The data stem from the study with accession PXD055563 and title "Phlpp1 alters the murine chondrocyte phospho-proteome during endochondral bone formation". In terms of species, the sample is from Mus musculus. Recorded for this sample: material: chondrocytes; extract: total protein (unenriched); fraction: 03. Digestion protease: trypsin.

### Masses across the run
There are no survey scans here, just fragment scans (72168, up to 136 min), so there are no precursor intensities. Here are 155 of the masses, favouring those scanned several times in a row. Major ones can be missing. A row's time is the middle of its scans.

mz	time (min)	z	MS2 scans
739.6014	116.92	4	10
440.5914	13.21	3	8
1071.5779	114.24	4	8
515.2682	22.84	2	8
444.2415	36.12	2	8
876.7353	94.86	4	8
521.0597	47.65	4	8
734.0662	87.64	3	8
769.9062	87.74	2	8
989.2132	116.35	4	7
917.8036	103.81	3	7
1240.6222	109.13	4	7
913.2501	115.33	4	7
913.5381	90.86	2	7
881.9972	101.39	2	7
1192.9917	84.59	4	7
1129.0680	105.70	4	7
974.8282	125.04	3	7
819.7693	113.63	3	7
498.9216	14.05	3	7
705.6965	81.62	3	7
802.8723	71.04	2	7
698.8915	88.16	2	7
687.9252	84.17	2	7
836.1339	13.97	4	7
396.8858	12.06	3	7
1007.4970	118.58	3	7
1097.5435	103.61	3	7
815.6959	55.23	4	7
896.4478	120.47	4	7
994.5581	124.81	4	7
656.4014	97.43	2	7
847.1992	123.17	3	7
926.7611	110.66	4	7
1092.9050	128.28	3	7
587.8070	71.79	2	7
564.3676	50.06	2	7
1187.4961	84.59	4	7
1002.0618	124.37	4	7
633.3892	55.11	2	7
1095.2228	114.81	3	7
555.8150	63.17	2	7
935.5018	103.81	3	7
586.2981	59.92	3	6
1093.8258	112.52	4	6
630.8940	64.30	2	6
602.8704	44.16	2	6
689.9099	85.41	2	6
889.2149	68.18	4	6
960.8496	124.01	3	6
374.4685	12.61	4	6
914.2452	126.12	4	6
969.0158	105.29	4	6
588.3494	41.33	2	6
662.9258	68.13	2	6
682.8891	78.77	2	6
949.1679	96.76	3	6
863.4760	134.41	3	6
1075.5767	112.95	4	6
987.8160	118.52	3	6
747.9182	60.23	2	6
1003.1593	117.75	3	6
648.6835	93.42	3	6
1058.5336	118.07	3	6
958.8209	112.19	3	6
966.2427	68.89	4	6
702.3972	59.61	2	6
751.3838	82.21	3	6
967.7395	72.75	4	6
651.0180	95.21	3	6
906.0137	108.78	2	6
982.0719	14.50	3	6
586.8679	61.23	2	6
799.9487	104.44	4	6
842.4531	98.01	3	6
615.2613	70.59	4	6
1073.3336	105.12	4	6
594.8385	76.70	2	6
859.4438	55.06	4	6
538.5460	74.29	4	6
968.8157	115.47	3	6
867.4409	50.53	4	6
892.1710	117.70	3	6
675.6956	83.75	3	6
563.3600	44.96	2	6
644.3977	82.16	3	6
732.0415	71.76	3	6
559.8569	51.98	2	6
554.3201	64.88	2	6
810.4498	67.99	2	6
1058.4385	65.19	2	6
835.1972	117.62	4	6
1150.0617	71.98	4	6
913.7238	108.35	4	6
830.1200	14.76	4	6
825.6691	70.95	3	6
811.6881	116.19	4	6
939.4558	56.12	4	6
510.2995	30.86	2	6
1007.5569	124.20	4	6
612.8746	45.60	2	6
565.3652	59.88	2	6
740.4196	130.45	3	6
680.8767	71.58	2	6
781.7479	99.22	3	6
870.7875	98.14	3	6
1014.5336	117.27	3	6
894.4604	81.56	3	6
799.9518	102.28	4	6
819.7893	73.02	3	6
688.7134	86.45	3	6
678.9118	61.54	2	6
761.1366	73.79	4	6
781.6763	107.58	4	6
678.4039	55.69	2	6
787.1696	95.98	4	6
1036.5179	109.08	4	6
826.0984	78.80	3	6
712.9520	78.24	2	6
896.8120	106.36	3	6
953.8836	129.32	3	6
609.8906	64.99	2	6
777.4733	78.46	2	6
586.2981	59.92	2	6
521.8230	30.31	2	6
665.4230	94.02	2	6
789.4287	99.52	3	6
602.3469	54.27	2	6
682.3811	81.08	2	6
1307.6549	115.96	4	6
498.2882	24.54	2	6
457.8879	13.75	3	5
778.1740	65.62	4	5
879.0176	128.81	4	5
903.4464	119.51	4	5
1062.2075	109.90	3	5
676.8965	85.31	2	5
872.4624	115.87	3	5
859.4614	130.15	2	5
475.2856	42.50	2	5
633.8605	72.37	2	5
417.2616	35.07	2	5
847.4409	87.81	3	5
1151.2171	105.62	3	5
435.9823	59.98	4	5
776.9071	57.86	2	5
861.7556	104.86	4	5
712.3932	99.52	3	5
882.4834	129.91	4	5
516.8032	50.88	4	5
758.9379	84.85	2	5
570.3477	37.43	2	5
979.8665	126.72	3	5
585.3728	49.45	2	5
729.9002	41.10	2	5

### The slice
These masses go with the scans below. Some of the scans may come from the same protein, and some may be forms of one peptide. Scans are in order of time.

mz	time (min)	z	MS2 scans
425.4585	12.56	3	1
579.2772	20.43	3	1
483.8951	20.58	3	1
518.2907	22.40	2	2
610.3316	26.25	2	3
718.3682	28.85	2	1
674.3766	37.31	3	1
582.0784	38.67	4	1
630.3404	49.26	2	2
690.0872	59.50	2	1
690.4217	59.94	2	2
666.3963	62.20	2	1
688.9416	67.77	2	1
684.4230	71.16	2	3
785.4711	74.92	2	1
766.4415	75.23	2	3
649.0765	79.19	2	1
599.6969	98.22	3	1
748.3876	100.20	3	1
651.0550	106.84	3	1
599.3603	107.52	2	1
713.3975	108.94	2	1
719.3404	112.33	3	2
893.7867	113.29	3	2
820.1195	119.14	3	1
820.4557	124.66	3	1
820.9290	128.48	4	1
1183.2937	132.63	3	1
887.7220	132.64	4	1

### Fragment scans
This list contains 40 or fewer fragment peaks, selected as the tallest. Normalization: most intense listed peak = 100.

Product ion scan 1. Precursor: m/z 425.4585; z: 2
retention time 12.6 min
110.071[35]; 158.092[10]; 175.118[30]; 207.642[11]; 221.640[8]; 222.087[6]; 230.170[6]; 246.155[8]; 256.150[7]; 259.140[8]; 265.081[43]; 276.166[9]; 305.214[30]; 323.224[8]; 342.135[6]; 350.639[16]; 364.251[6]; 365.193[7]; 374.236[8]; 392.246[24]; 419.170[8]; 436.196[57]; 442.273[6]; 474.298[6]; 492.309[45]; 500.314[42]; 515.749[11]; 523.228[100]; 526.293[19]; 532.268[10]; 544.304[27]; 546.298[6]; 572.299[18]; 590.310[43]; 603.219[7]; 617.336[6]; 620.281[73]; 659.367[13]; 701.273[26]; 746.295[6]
Interpreted peaks: nothing assigned
Proposed peptide: no peptide assigned

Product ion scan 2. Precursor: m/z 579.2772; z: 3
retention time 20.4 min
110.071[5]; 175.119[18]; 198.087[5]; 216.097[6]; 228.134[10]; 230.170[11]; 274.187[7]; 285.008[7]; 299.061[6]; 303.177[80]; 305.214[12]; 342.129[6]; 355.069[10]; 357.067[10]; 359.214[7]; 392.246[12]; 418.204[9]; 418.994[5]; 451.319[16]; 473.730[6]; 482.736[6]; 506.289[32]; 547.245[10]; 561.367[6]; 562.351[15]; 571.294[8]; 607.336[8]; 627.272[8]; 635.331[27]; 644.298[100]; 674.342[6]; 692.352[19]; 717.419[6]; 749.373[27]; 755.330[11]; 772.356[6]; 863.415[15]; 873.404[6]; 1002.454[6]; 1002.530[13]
Interpreted peaks:
ion	m/z
y1	175.119
y2	303.177
y3	418.204
y4	547.245
y5	644.298
y6	772.356
y7	873.404
b1	392.246
b2	506.289
b3	635.331
b4	692.352
b5	749.373
b6	863.415
y5-NH3	627.272
y6-NH3	755.330
b4-H2O	674.342
a3	607.336
NT-H2O internal	198.087
NT internal	216.097
PED internal	342.129
whole tag	305.214
Proposed peptide: (+304.21)-SNEGGNTQPEDQR
How sure: confident, 99%
Next best: none in contention
Source protein: E3 ubiquitin-protein ligase RNF213 (Rnf213, E9Q555)

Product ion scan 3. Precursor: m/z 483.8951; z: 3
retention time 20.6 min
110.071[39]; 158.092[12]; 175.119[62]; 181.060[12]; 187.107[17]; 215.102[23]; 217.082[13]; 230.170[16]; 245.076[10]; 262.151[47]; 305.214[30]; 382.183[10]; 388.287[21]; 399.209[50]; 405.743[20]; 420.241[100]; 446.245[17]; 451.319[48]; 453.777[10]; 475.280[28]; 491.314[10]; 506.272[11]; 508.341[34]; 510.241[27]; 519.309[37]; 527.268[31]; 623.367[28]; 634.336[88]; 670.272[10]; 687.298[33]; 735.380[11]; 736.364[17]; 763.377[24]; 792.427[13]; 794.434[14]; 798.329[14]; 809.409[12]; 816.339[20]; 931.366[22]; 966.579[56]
Interpreted peaks:
ion	m/z
y1	175.119
y2	262.151
y3	399.209
y4	527.268
y5	687.298
y6	816.339
y7	931.366
b1	420.241
b2	519.309
b3	634.336
b4	763.377
y1-NH3	158.092
y3-NH3	382.183
y4-NH3	510.241
y5-NH3	670.272
y6-H2O	798.329
a2	491.314
a4	735.380
VD-CO internal	187.107
VD internal	215.102
DE-CO internal	217.082
DE internal	245.076
imm H	110.071
whole tag	305.214
Proposed peptide: (+304.21)-DVDEC(+57.02)QHSR
How sure: confident, 99%
Next best: none in contention
Source protein: Nidogen-1 (Nid1, P10493)

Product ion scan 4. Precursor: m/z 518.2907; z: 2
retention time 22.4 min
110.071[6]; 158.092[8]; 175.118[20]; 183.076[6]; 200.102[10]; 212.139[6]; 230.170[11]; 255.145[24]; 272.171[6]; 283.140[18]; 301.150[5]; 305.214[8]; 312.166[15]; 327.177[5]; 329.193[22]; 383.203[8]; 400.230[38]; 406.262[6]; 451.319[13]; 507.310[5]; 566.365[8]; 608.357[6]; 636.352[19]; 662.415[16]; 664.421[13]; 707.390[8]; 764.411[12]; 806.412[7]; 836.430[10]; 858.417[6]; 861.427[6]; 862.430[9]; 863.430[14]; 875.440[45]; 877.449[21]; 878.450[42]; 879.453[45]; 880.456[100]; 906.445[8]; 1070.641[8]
Interpreted peaks:
ion	m/z
y1	175.118
y2	272.171
y3	329.193
y4	400.230
b1	406.262
b2	507.310
b3	636.352
b4	707.390
b5	764.411
y1-NH3	158.092
y2-NH3	255.145
y3-NH3	312.166
y4-NH3	383.203
a3	608.357
whole tag	305.214
Proposed peptide: (+304.21)-TTEAGPR
How sure: confident, 99%
Next best: none in contention
Source protein: Microsomal triglyceride transfer protein large subunit (Mttp, O08601) (or a close relative)

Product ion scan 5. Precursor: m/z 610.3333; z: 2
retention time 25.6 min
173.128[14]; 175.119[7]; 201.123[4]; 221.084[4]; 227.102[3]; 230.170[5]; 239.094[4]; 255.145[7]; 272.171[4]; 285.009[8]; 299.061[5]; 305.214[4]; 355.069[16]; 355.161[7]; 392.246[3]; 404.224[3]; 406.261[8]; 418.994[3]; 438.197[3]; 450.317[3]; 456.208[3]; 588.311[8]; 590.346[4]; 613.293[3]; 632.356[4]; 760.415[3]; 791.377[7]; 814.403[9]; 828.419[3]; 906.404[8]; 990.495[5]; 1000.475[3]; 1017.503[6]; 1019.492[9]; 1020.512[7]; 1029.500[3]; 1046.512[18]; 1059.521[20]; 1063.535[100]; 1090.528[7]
Interpreted peaks:
ion	m/z
y1	175.119
y2	272.171
y5	588.311
y7	814.403
b1	406.261
b3	632.356
b4	760.415
y2-NH3	255.145
whole tag	305.214
Proposed peptide: (+304.21)-TPEQTSPR
How sure: probable, 90%
Next best: none in contention
Source protein: Guanine nucleotide exchange factor subunit RIC1 (Ric1, Q69ZJ7)

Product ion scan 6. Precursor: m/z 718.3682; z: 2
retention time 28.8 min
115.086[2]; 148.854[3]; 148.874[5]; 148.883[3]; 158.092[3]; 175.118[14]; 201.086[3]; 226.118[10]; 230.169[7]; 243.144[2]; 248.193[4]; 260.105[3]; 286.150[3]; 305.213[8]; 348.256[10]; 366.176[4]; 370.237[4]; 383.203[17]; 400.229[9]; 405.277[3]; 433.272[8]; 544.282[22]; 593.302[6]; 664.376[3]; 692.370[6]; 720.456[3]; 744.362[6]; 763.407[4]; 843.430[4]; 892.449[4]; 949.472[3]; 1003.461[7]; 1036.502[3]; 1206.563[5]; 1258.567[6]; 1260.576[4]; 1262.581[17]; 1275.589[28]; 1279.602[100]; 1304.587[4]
Interpreted peaks:
ion	m/z
y1	175.118
y3	400.229
y5	544.282
y7	744.362
y8	843.430
y9	1003.461
b1	433.272
b2	593.302
b3	692.370
b4	763.407
b5	892.449
b6	949.472
b7	1036.502
y1-NH3	158.092
y2-NH3	286.150
y3-NH3	383.203
a1	405.277
a3	664.376
whole tag	305.213
Proposed peptide: (+304.21)-QC(+57.02)VAEGSPQR
How sure: confident, 99%
Next best: none in contention
Source protein: Nidogen-1 (Nid1, P10493)

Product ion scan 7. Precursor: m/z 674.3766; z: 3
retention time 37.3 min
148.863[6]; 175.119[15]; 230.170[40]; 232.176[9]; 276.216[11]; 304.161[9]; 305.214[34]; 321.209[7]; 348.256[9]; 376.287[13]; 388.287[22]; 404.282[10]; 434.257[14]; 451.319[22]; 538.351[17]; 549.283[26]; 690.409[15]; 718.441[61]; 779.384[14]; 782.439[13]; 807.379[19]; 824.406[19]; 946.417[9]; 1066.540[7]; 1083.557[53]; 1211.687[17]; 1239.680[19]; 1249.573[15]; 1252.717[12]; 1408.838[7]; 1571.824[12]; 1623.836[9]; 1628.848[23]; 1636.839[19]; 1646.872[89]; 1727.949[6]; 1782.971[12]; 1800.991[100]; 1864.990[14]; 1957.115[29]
Interpreted peaks:
ion	m/z
y1	451.319
y2	538.351
y4	782.439
b1	434.257
b2	549.283
b5	807.379
b6	1239.680
y4-CH4SO	718.441
y8-CH4SO	1408.838
a5	779.384
a6	1211.687
whole tag	305.214
Proposed peptide: (+304.21)-EDSGNK(+304.21)PM(+15.99)SK(+304.21)
How sure: confident, 99%
Next best: none in contention
Source protein: Survival of motor neuron-related-splicing factor 30 (Smndc1, Q8BGT7)

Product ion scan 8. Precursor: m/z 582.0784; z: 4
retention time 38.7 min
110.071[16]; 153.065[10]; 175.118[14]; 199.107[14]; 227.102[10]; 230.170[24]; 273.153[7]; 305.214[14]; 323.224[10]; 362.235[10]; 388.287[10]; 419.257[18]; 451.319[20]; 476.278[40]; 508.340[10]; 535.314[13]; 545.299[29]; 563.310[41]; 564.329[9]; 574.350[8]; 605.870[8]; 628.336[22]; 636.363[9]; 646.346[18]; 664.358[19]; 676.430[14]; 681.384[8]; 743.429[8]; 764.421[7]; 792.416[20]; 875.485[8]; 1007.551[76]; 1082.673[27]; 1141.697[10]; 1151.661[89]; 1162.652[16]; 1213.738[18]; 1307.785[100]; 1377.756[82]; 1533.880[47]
Interpreted peaks:
ion	m/z
y1	451.319
y3	676.430
y6	1082.673
y7^2	605.870
y8	1307.785
y10	1533.880
b1	362.235
b2	419.257
b3	476.278
b4	563.310
b5	664.358
b6	792.416
b4-H2O	545.299
b5-H2O	646.346
a4	535.314
a5	636.363
a6	764.421
PE-CO internal	199.107
PE internal	227.102
imm H	110.071
whole tag	305.214
Proposed peptide: (+304.21)-GGGSTQPEPQHLRPQK(+304.21)
How sure: confident, 99%
Next best: none in contention
Source protein: Kinesin-like protein KIF1C (Kif1c, O35071)

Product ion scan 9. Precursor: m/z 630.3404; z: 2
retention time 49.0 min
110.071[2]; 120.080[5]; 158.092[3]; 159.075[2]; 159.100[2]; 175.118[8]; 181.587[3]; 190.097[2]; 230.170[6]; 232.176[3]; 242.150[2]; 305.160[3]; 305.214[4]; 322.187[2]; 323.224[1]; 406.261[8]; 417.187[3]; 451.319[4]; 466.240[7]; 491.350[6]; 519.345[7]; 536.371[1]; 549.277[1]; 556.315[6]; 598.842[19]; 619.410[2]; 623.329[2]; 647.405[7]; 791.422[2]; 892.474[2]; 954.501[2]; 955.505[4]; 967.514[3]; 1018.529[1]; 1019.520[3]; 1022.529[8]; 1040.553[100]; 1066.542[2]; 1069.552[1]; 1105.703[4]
Interpreted peaks:
ion	m/z
y1	175.118
y2	322.187
y4	466.240
b1	406.261
b2	519.345
b3	647.405
y1-NH3	158.092
y2-NH3	305.160
y5-CH4SO	549.277
a2	491.350
a3	619.410
imm F	120.080
whole tag	305.214
Proposed peptide: (+304.21)-TIQM(+15.99)GSFR
How sure: confident, 99%
Next best: none in contention
Source protein: Protein canopy homolog 2 (Cnpy2, Q9QXT0)

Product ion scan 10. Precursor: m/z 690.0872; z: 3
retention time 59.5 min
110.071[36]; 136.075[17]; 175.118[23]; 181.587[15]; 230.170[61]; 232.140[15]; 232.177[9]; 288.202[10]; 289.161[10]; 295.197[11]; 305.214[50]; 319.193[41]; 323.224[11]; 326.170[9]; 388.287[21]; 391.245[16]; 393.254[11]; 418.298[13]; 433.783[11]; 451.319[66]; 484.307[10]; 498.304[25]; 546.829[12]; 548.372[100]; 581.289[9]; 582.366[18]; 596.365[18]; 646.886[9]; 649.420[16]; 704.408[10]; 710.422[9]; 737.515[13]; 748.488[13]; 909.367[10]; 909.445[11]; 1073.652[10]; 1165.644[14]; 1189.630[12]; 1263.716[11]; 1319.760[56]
Interpreted peaks:
ion	m/z
y1	451.319
y2	548.372
y3	649.420
y4	748.488
y7	1073.652
b1	737.515
b2^2	433.783
b3^2	498.304
b4^2	546.829
b5^2	596.365
b7^2	710.422
EPV internal	326.170
whole tag	305.214
Proposed peptide: (+304.21)-K(+304.21)EEPVEVTPK(+304.21)
How sure: confident, 99%
Next best: none in contention
Source protein: Surfeit locus protein 6 (Surf6, P70279)

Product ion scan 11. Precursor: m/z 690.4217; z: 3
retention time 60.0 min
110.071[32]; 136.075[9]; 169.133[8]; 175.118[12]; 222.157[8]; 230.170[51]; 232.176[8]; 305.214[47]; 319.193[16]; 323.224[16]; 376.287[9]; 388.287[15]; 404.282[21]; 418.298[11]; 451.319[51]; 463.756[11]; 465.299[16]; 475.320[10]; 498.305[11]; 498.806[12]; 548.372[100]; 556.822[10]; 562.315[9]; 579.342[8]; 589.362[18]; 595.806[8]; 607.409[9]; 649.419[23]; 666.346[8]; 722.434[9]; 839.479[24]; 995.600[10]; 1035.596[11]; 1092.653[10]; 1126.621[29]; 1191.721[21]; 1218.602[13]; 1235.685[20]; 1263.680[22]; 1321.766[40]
Interpreted peaks:
ion	m/z
y1	451.319
y2	548.372
y3	649.419
b3	995.600
b3^2	498.305
b4	1092.653
b5	1191.721
whole tag	305.214
b3^2 13C	498.806
Proposed peptide: (+304.21)-K(+304.21)EEPVEVTPK(+304.21) with an M+1 precursor
How sure: confident, 99%
Next best: none in contention
Source protein: Surfeit locus protein 6 (Surf6, P70279)

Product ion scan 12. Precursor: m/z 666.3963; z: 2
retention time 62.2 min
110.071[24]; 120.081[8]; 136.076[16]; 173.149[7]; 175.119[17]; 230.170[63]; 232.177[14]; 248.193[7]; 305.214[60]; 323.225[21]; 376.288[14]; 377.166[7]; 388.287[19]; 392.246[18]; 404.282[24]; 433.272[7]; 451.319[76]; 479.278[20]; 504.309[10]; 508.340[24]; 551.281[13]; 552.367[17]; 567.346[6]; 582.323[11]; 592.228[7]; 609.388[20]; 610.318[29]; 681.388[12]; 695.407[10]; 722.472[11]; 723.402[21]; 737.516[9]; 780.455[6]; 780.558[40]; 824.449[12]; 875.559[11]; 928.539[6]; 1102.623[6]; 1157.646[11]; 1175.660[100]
Interpreted peaks:
ion	m/z
y1	451.319
y2	508.340
y3	609.388
y4	722.472
b1	392.246
b2	479.278
b3	610.318
b4	723.402
b5	824.449
a3	582.323
a4	695.407
whole tag	305.214
Proposed peptide: (+304.21)-SSMLTGK(+304.21)
How sure: confident, 99%
Next best: none in contention
Source protein: Extracellular sulfatase Sulf-1 (Sulf1, Q8K007)

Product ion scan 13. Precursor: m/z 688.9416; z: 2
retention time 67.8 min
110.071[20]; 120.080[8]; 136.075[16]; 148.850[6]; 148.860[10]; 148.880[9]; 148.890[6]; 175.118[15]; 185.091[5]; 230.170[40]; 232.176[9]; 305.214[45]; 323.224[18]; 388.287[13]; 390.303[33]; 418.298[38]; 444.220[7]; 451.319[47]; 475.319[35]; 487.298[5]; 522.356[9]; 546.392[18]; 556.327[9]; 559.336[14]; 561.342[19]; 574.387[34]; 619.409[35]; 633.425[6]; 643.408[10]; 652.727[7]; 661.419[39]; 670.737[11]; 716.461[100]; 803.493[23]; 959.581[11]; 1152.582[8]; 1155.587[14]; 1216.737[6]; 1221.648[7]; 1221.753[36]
Interpreted peaks:
ion	m/z
y1	451.319
y2	522.356
y3	619.409
y4	716.461
y5	803.493
y7	959.581
b1	418.298
b2	475.319
b3	574.387
b4	661.419
b4-H2O	643.408
a1	390.303
a3	546.392
a4	633.425
SP internal	185.091
whole tag	305.214
Proposed peptide: (+304.21)-IGVSPPAK(+304.21)
How sure: confident, 99%
Next best: none in contention
Source protein: Serine protease 23 (Prss23, Q9D6X6)

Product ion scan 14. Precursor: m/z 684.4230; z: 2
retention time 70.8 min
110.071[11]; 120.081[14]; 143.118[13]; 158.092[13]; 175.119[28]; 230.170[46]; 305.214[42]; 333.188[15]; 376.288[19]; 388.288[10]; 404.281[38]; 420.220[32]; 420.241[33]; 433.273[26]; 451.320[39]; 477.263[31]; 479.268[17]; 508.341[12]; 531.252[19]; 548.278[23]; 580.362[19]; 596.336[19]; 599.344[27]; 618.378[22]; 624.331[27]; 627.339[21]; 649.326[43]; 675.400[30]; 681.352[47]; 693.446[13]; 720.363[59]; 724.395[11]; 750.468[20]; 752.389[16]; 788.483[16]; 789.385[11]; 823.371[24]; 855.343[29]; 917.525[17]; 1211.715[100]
Interpreted peaks:
ion	m/z
y1	451.320
y2	580.362
y3	693.446
y4	750.468
b1	404.281
b3	618.378
b4	675.400
b5	788.483
b6	917.525
a1	376.288
whole tag	305.214
Proposed peptide: (+304.21)-VVDGLEK(+304.21)
How sure: confident, 99%
Next best: none in contention
Source protein: Catechol O-methyltransferase (Comt, O88587)

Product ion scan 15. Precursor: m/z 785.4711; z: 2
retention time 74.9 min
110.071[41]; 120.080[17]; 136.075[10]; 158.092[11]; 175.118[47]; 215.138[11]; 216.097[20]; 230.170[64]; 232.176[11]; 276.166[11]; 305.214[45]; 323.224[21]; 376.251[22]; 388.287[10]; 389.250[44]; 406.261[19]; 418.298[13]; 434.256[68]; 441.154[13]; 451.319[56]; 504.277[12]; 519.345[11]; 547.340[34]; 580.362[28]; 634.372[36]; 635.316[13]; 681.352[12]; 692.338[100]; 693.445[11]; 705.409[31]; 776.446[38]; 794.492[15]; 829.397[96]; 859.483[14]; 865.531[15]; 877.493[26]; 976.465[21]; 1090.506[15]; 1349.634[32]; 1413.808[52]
Interpreted peaks:
ion	m/z
y1	451.319
y2	580.362
y3	693.445
y4	794.492
y5	865.531
b1	434.256
b2	547.340
b3	634.372
b4	705.409
b5	776.446
b6	877.493
b6-H2O	859.483
a1	406.261
a2	519.345
whole tag	305.214
Proposed peptide: (+304.21)-ELSAATLEK(+304.21)
How sure: confident, 99%
Next best: none in contention
Source protein: Surfeit locus protein 6 (Surf6, P70279)

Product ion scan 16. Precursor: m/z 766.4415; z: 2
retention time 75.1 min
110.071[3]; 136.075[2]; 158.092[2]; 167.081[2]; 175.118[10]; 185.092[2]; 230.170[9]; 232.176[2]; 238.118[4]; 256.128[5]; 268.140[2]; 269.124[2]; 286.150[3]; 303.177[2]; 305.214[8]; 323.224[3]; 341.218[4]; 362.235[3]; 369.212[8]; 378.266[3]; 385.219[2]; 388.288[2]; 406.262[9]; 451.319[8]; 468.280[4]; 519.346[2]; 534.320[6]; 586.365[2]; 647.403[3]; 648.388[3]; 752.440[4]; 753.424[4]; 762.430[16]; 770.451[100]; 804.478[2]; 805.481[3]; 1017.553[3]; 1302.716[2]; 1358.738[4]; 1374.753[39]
Interpreted peaks:
ion	m/z
y1	175.118
y2	303.177
y5	586.365
y7	770.451
b1	406.262
b2	534.320
b3	647.403
b4	762.430
b7	1017.553
y1-NH3	158.092
y2-NH3	286.150
y3-NH3	385.219
y7-H2O	752.440
y7-NH3	753.424
a1	378.266
PS-H2O internal	167.081
PS internal	185.092
PSA-H2O internal	238.118
PSA internal	256.128
LVQ internal	341.218
PSAL internal	369.212
PSALV internal	468.280
whole tag	305.214
Proposed peptide: (+304.21)-TQIDPSALVQR
How sure: confident, 99%
Next best: none in contention
Source protein: Ribosome biogenesis protein SLX9 homolog (Slx9, P58468)

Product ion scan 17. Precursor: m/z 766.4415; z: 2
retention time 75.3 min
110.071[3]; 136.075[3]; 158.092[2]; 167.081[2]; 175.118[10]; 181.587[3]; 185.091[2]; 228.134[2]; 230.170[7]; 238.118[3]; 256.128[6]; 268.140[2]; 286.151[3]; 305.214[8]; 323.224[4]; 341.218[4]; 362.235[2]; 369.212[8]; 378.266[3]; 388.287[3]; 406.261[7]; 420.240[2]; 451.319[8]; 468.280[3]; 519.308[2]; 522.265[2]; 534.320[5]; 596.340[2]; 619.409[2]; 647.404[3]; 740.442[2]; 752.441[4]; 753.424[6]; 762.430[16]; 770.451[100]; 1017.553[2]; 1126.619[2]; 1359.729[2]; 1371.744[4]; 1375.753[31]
Same precursor as scan 16 and at about the same time. The peaks in common include that scan's b1, b2, b3, b4, b7, y1 and y7.
Interpreted peaks:
ion	m/z
y1	175.118
y7	770.451
y10	1126.619
b1	406.261
b2	534.320
b3	647.404
b4	762.430
b7	1017.553
y1-NH3	158.092
y2-NH3	286.151
y7-H2O	752.441
y7-NH3	753.424
a1	378.266
a3	619.409
PS-H2O internal	167.081
PS internal	185.091
VQ internal	228.134
PSA-H2O internal	238.118
PSA internal	256.128
LVQ internal	341.218
PSAL internal	369.212
PSALV internal	468.280
PSALVQ internal	596.340
whole tag	305.214
Proposed peptide: (+304.21)-TQIDPSALVQR
How sure: confident, 99%
Next best: none in contention
Source protein: Ribosome biogenesis protein SLX9 homolog (Slx9, P58468)

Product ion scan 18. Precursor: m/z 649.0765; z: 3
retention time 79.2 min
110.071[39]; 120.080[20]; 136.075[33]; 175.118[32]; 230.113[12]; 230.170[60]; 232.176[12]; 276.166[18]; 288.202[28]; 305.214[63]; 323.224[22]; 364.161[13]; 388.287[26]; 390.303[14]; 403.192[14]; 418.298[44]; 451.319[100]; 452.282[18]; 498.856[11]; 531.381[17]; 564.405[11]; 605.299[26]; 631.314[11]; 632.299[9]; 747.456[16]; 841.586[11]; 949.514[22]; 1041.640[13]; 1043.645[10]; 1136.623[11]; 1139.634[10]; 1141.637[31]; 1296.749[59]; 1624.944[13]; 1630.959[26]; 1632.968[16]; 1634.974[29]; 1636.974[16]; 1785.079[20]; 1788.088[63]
Interpreted peaks:
ion	m/z
y1	451.319
y3^2	498.856
b1	418.298
b2	531.381
b4	747.456
b6	949.514
a1	390.303
whole tag	305.214
Proposed peptide: (+304.21)-LLTDSDLK(+304.21)K(+304.21)
How sure: confident, 98%
Next best: none in contention
Source protein: Protein PALS2 (Pals2, Q9JLB0)

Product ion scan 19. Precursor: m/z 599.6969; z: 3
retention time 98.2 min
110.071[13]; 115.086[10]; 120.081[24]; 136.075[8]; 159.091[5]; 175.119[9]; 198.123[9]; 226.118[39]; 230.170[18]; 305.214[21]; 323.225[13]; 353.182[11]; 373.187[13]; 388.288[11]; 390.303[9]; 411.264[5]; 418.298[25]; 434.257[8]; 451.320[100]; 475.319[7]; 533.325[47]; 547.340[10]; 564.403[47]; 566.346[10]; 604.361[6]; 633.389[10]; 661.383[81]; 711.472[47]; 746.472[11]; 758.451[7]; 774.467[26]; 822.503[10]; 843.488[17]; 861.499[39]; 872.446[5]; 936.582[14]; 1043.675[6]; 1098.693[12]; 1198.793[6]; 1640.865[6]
Interpreted peaks:
ion	m/z
y1	451.320
y2	564.403
y3	711.472
y5	936.582
b1	418.298
b2	533.325
b3	661.383
b4	774.467
b5	861.499
y4-NH3	822.503
b5-H2O	843.488
a1	390.303
a3	633.389
a4	746.472
PQ-CO internal	198.123
PQ internal	226.118
PQF internal	373.187
imm F	120.081
whole tag	305.214
Proposed peptide: (+304.21)-LDQISPQFIK(+304.21)
How sure: confident, 99%
Next best: none in contention
Source protein: E3 ubiquitin-protein ligase RNF213 (Rnf213, E9Q555)

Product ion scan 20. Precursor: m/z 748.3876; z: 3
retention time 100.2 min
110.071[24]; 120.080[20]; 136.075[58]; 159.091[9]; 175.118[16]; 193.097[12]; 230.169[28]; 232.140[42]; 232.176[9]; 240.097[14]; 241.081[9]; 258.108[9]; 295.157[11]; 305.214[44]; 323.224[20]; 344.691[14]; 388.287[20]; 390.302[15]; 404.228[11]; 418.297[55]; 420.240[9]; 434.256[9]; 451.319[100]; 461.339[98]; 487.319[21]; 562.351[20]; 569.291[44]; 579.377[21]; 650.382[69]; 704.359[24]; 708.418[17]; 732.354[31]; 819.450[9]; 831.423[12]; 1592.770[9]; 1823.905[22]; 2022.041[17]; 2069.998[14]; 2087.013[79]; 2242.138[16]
Interpreted peaks:
ion	m/z
y1	451.319
y2	579.377
y3	708.418
b1	418.297
b2	569.291
b3	732.354
b4	831.423
y2-NH3	562.351
y4-NH3	819.450
a1	390.302
a3	704.359
imm Y	136.075
whole tag	305.214
Proposed peptide: (+304.21)-LC(+47.98)YVGYNIEQEQK(+304.21)
How sure: probable, 90%
Next best: none in contention
Source protein: Actin-related protein 2 (Actr2, P61161)

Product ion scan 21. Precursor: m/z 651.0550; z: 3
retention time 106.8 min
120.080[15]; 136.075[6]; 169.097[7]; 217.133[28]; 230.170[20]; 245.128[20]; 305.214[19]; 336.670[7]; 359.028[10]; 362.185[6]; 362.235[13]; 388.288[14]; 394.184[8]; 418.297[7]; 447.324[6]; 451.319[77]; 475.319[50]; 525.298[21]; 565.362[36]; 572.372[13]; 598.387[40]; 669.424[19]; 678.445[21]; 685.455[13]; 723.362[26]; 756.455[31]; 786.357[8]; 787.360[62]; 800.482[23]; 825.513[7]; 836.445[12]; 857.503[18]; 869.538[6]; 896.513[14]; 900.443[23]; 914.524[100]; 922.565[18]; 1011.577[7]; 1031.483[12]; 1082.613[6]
Interpreted peaks:
ion	m/z
y1	451.319
y2	598.387
y3	669.424
y4	756.455
y5	869.538
b1	362.235
b2	475.319
b3	572.372
b4	685.455
b5	800.482
b6	857.503
b7	914.524
b8	1011.577
b9	1082.613
y6-H2O	922.565
b7-H2O	896.513
a2	447.324
PA internal	169.097
imm F	120.080
whole tag	305.214
Proposed peptide: (+304.21)-GLPLDGGPALSAFK(+304.21)
How sure: confident, 99%
Next best: none in contention
Source protein: E3 ubiquitin-protein ligase RNF213 (Rnf213, E9Q555)
Probable co-eluting peptide: (+304.21)-GYM(+15.99)DLMPFINK(+304.21), charge 3, m/z 651.69; its peaks: b2 525.298, y2 565.362, y3 678.445, b4 787.360, y4 825.513, b5 900.443, b6 1031.483

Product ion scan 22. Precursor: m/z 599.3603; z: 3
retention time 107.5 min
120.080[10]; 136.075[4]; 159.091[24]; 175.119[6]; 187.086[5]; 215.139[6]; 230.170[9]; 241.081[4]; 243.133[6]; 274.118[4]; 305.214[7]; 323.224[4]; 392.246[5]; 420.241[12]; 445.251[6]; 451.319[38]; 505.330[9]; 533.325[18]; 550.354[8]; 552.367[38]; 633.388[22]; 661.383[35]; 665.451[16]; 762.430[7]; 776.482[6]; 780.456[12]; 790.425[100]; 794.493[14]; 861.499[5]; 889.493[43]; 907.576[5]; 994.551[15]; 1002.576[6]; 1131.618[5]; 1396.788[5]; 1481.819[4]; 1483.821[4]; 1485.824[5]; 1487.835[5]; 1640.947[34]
Interpreted peaks:
ion	m/z
y1	451.319
y2	552.367
y3	665.451
y4	794.493
y5	907.576
b1	420.241
b2	533.325
b3	661.383
b4	790.425
b5	889.493
b6	1002.576
b7	1131.618
y4-H2O	776.482
a1	392.246
a2	505.330
a3	633.388
a4	762.430
a5	861.499
LT internal	215.139
IE internal	243.133
whole tag	305.214
Proposed peptide: (+304.21)-DLQEVIELTK(+304.21)
How sure: confident, 99%
Next best: none in contention
Source protein: Survival of motor neuron-related-splicing factor 30 (Smndc1, Q8BGT7)

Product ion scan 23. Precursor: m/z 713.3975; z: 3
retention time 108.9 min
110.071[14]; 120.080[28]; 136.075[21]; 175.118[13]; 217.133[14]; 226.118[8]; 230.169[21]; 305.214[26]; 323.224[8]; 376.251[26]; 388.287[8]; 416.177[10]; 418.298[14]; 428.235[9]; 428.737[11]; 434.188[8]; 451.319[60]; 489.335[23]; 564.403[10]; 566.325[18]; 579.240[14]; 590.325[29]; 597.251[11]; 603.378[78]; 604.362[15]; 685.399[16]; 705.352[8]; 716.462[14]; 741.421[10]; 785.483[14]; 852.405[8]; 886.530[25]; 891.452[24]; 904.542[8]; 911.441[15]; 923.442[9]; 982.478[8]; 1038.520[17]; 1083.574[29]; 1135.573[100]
Interpreted peaks:
ion	m/z
y1	175.118
y5	590.325
y6	705.352
y8	891.452
y9	1038.520
y10	1135.573
b1	376.251
b2	489.335
b3	603.378
b4	716.462
b6	904.542
b5-H2O	785.483
b6-H2O	886.530
imm F	120.080
whole tag	305.214
Proposed peptide: (+304.21)-AINLSTVPFSVDLQSSR
How sure: confident, 99%
Next best: none in contention
Source protein: Guanine nucleotide exchange factor subunit RIC1 (Ric1, Q69ZJ7)

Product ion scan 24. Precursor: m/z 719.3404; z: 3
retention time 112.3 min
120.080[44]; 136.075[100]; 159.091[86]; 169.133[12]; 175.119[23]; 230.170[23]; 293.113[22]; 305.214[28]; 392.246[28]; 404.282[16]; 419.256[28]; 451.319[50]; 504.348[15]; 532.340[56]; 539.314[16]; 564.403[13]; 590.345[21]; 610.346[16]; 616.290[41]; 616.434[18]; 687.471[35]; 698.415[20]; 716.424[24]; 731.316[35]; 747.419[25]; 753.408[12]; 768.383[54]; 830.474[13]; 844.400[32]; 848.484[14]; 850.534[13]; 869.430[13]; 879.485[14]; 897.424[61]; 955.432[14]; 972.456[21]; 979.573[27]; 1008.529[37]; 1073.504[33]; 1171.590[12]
Interpreted peaks:
ion	m/z
y1	175.119
y4	616.290
y5	731.316
y6	844.400
y7	972.456
y8	1073.504
b1	392.246
b2	539.314
b4	768.383
b5	897.424
y7-NH3	955.432
a5	869.430
imm F	120.080
imm Y	136.075
imm W	159.091
whole tag	305.214
Proposed peptide: (+304.21)-SFNDEWTQLDMFYR
How sure: confident, 99%
Next best: none in contention
Source protein: L-aminoadipate-semialdehyde dehydrogenase-phosphopantetheinyl transferase (Aasdhppt, Q9CQF6)

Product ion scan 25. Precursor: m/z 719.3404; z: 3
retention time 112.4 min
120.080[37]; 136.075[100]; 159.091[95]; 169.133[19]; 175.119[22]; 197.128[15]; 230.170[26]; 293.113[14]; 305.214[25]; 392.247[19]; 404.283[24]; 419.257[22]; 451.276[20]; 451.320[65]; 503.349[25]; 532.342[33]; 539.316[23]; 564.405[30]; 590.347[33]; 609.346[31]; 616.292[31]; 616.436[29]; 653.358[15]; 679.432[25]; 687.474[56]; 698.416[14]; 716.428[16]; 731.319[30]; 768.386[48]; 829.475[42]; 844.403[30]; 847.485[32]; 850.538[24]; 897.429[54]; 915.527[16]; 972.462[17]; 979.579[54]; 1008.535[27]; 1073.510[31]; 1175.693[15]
The same precursor as scan 24 and at about the same time. Recurring here: scan 24's b4, b5, y1, y4, y5, y6, y7 and y8.
Interpreted peaks:
ion	m/z
y1	175.119
y4	616.292
y5	731.319
y6	844.403
y7	972.462
y8	1073.510
b1	392.247
b2	539.316
b3	653.358
b4	768.386
b5	897.429
imm F	120.080
imm Y	136.075
imm W	159.091
whole tag	305.214
Proposed peptide: (+304.21)-SFNDEWTQLDMFYR
How sure: confident, 99%
Next best: none in contention
Source protein: L-aminoadipate-semialdehyde dehydrogenase-phosphopantetheinyl transferase (Aasdhppt, Q9CQF6)

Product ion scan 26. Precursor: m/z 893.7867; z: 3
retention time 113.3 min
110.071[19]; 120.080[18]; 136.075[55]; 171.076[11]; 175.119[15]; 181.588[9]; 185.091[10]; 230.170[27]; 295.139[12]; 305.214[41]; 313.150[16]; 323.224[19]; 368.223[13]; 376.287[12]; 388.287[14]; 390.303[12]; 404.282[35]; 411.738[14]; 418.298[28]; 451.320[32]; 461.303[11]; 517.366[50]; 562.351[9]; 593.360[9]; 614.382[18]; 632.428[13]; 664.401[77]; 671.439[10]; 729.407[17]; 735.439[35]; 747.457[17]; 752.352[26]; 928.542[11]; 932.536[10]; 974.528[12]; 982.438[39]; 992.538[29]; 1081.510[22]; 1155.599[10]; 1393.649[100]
Interpreted peaks:
ion	m/z
y1	175.119
y6	752.352
y8	982.438
y9	1081.510
y12	1393.649
b1	404.282
b2	517.366
b3	664.401
b4	735.439
b4-CH4SO	671.439
b7-H2O	992.538
b8-H2O	1155.599
a1	376.287
PS internal	185.091
PSQ-H2O internal	295.139
PSQ internal	313.150
imm F	120.080
imm Y	136.075
whole tag	305.214
Proposed peptide: (+304.21)-VLM(+15.99)ASTSYLPSQVTEMFNQGR
How sure: probable, 90%
Next best: none in contention
Source protein: WD repeat domain phosphoinositide-interacting protein 2 (Wipi2, Q80W47)

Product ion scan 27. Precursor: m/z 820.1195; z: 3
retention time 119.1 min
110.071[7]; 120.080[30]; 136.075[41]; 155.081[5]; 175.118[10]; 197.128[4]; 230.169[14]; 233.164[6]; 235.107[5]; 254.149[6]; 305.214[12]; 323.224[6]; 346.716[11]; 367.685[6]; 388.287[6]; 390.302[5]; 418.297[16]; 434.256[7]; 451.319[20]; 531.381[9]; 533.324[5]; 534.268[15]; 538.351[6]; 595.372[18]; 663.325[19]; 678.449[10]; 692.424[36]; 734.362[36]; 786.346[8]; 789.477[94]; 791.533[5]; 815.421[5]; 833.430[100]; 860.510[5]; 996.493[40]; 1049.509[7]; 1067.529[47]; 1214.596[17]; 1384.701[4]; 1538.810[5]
Interpreted peaks:
ion	m/z
y1	451.319
y2	538.351
y3	595.372
y4	692.424
y4^2	346.716
y5	789.477
y6	860.510
b1	434.256
b3	663.325
b4	734.362
b5	833.430
b6	996.493
b7	1067.529
b8	1214.596
b10	1384.701
b5-H2O	815.421
PG internal	155.081
YA internal	235.107
imm F	120.080
imm Y	136.075
whole tag	305.214
Proposed peptide: (+304.21)-EN(+0.98)NAVYAFLGLTAPPGSK(+304.21)
How sure: possible, 55%
Next best: (+304.21)-ENN(+0.98)AVYAFLGLTAPPGSK(+304.21) (possible, 45%)
Too few site-determining ions to place the modification firmly.
Source protein: Adapter Sh3bgrl (Sh3bgrl, Q9JJU8)

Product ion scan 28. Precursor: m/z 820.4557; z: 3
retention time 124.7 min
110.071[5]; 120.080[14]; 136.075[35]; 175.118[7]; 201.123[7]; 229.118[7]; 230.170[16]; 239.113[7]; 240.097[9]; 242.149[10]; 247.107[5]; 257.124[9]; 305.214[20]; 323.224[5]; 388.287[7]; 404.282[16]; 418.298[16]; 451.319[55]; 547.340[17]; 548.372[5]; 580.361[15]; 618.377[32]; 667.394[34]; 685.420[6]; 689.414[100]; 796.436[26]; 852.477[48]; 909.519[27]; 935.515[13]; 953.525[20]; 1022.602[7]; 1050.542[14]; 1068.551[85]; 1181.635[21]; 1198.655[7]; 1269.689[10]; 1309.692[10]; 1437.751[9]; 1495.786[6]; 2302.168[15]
Interpreted peaks:
ion	m/z
y1	451.319
y2	580.361
y3	667.394
y4	796.436
y5	909.519
y6	1022.602
b1	418.298
b2	547.340
b3	618.377
b4	689.414
b5	852.477
b6	953.525
b7	1068.551
b8	1181.635
b9	1309.692
b10	1437.751
b6-H2O	935.515
b7-H2O	1050.542
DL-CO internal	201.123
DL internal	229.118
LQ internal	242.149
QQ internal	257.124
imm Y	136.075
whole tag	305.214
Proposed peptide: (+304.21)-LEAAYTDLQQILESEK(+304.21)
How sure: confident, 99%
Next best: none in contention
Source protein: Tubulin-specific chaperone A (Tbca, P48428)

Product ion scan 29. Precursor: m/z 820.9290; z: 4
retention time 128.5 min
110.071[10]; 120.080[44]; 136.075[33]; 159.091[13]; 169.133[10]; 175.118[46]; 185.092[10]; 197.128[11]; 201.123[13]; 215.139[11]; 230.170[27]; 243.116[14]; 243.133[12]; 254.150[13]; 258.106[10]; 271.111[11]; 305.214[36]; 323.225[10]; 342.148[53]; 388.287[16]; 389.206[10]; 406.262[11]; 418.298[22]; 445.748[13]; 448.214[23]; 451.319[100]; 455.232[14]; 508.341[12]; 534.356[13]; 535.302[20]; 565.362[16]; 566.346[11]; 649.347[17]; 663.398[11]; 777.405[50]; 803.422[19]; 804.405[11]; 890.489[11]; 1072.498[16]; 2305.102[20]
Interpreted peaks:
ion	m/z
y1	451.319
b1	406.262
b2	535.302
b3	649.347
b4	777.405
b5	890.489
y2-CH4SO	534.356
y3-CH4SO	663.398
imm F	120.080
whole tag	305.214
Proposed peptide: (+304.21)-TENQISSLEAMVQSIEFTQIEM(+15.99)K(+304.21)
How sure: likely, 75%
Next best: (+304.21)-TENQISSLEAM(+15.99)VQSIEFTQIEMK(+304.21) (unlikely, 15%)
Too few site-determining ions to place the modification firmly.
Source protein: Charged multivesicular body protein 6 (Chmp6, P0C0A3)

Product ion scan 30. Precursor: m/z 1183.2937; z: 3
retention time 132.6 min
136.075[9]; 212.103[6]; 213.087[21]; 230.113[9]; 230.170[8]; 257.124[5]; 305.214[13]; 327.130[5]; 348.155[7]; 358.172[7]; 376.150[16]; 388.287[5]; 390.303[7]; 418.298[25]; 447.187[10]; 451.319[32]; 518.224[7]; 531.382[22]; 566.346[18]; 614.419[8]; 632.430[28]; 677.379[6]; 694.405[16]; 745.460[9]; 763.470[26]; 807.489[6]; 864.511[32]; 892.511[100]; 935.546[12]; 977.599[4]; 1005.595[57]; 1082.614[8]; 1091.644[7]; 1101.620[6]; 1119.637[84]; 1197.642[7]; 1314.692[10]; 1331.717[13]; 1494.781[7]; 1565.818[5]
Interpreted peaks:
ion	m/z
y1	451.319
y2	566.346
y3	694.405
y4	807.489
y5	864.511
y6	935.546
y7	1082.614
y8	1197.642
b1	418.298
b2	531.382
b3	632.430
b4	763.470
b5	892.511
b6	1005.595
b7	1119.637
b9	1331.717
b10	1494.781
b11	1565.818
y3-NH3	677.379
b3-H2O	614.419
b4-H2O	745.460
b7-H2O	1101.620
b9-NH3	1314.692
a1	390.303
a6	977.599
a7	1091.644
NP internal	212.103
PD internal	213.087
TQ internal	230.113
QQ internal	257.124
NPD internal	327.130
TQQ internal	358.172
PDY internal	376.150
PDYA internal	447.187
PDYAA internal	518.224
imm Y	136.075
whole tag	305.214
Proposed peptide: (+304.21)-LLTMEINPDYAAITQQMLDFAGLQDK(+304.21)
How sure: confident, 99%
Next best: none in contention
Source protein: Catechol O-methyltransferase (Comt, O88587)

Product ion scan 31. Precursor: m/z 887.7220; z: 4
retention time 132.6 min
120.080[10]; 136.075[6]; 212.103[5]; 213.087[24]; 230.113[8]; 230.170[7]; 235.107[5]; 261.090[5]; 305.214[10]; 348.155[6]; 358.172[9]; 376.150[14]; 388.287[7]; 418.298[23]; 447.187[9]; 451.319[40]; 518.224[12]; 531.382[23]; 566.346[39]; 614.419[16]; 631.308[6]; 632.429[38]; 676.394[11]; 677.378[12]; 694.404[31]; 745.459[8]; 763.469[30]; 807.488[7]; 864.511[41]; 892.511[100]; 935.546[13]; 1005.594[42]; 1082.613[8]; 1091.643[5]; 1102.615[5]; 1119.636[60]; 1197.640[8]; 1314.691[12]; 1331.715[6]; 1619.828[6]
Same neutral mass as scan 30, in a different charge state and at about the same time. Recurring here: that scan's y1, y2, y3, y4, y5, y6, y7 and y8.
Interpreted peaks:
ion	m/z
y1	451.319
y2	566.346
y3	694.404
y4	807.488
y5	864.511
y6	935.546
y7	1082.613
y8	1197.640
b1	418.298
b2	531.382
b3	632.429
b4	763.469
b5	892.511
b6	1005.594
b7	1119.636
b9	1331.715
y3-H2O	676.394
y3-NH3	677.378
b3-H2O	614.419
b4-H2O	745.459
b7-NH3	1102.615
b9-NH3	1314.691
b12-NH3	1619.828
a7	1091.643
NP internal	212.103
PD internal	213.087
TQ internal	230.113
YA internal	235.107
ME internal	261.090
TQQ internal	358.172
PDY internal	376.150
PDYA internal	447.187
PDYAA internal	518.224
PDYAAI internal	631.308
imm F	120.080
imm Y	136.075
whole tag	305.214
Proposed peptide: (+304.21)-LLTMEINPDYAAITQQMLDFAGLQDK(+304.21)
How sure: confident, 99%
Next best: none in contention
Source protein: Catechol O-methyltransferase (Comt, O88587)

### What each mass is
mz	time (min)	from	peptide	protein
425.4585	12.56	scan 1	unassigned	-
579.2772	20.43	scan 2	(+304.21)-SNEGGNTQPEDQR	Rnf213
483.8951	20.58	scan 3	(+304.21)-DVDEC(+57.02)QHSR	Nid1
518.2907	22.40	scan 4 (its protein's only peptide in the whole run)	(+304.21)-TTEAGPR	Mttp (or a close relative) (rests on one peptide)
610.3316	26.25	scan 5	(+304.21)-TPEQTSPR	Ric1
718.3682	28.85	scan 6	(+304.21)-QC(+57.02)VAEGSPQR	Nid1
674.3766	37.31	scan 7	(+304.21)-EDSGNK(+304.21)PM(+15.99)SK(+304.21)	Smndc1
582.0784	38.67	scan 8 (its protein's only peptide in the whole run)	(+304.21)-GGGSTQPEPQHLRPQK(+304.21)	Kif1c (rests on one peptide)
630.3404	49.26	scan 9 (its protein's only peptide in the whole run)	(+304.21)-TIQM(+15.99)GSFR	Cnpy2 (rests on one peptide)
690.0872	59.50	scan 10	(+304.21)-K(+304.21)EEPVEVTPK(+304.21)	Surf6
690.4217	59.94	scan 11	(+304.21)-K(+304.21)EEPVEVTPK(+304.21) with an M+1 precursor	Surf6
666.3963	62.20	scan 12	(+304.21)-SSMLTGK(+304.21)	Sulf1
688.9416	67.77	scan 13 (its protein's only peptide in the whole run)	(+304.21)-IGVSPPAK(+304.21)	Prss23 (rests on one peptide)
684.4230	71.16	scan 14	(+304.21)-VVDGLEK(+304.21)	Comt
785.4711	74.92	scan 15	(+304.21)-ELSAATLEK(+304.21)	Surf6
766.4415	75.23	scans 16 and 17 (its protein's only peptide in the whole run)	(+304.21)-TQIDPSALVQR	Slx9 (rests on one peptide)
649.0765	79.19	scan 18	(+304.21)-LLTDSDLK(+304.21)K(+304.21)	Pals2
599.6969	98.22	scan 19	(+304.21)-LDQISPQFIK(+304.21)	Rnf213
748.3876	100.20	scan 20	(+304.21)-LC(+47.98)YVGYNIEQEQK(+304.21)	Actr2
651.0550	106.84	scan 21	(+304.21)-GLPLDGGPALSAFK(+304.21)	Rnf213
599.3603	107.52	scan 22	(+304.21)-DLQEVIELTK(+304.21)	Smndc1
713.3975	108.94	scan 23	(+304.21)-AINLSTVPFSVDLQSSR	Ric1
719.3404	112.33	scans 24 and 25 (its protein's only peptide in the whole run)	(+304.21)-SFNDEWTQLDMFYR	Aasdhppt (rests on one peptide)
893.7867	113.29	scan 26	(+304.21)-VLM(+15.99)ASTSYLPSQVTEMFNQGR	Wipi2
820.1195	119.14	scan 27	(+304.21)-EN(+0.98)NAVYAFLGLTAPPGSK(+304.21) (site uncertain)	Sh3bgrl
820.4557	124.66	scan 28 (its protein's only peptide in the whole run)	(+304.21)-LEAAYTDLQQILESEK(+304.21)	Tbca (rests on one peptide)
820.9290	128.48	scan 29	(+304.21)-TENQISSLEAMVQSIEFTQIEM(+15.99)K(+304.21) (site uncertain)	Chmp6
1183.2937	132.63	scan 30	(+304.21)-LLTMEINPDYAAITQQMLDFAGLQDK(+304.21)	Comt
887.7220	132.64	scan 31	(+304.21)-LLTMEINPDYAAITQQMLDFAGLQDK(+304.21)	Comt

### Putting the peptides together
- Scans 2, 19 and 21: 3 peptides of E3 ubiquitin-protein ligase RNF213 (Rnf213, E9Q555). These scans cover residues 203-216, 298-310 and 1356-1365 of its 5148 residues.
- Scans 3 and 6: 2 peptides of Nidogen-1 (Nid1, P10493). These scans cover residues 422-431 and 800-808 of its 1245 residues.
- Scans 5 and 23: 2 peptides of Guanine nucleotide exchange factor subunit RIC1 (Ric1, Q69ZJ7). These scans cover residues 178-194 and 1365-1372 of its 1422 residues.
- Scans 7 and 22: 2 peptides of Survival of motor neuron-related-splicing factor 30 (Smndc1, Q8BGT7). These scans cover residues 38-47 and 133-142 of its 238 residues.
- Scans 10, 11 and 15: 2 peptides of Surfeit locus protein 6 (Surf6, P70279). These scans cover residues 134-142 and 172-181 of its 355 residues.
- Scans 14, 30 and 31: 2 peptides of Catechol O-methyltransferase (Comt, O88587). These scans cover residues 129-154 and 246-252 of its 265 residues.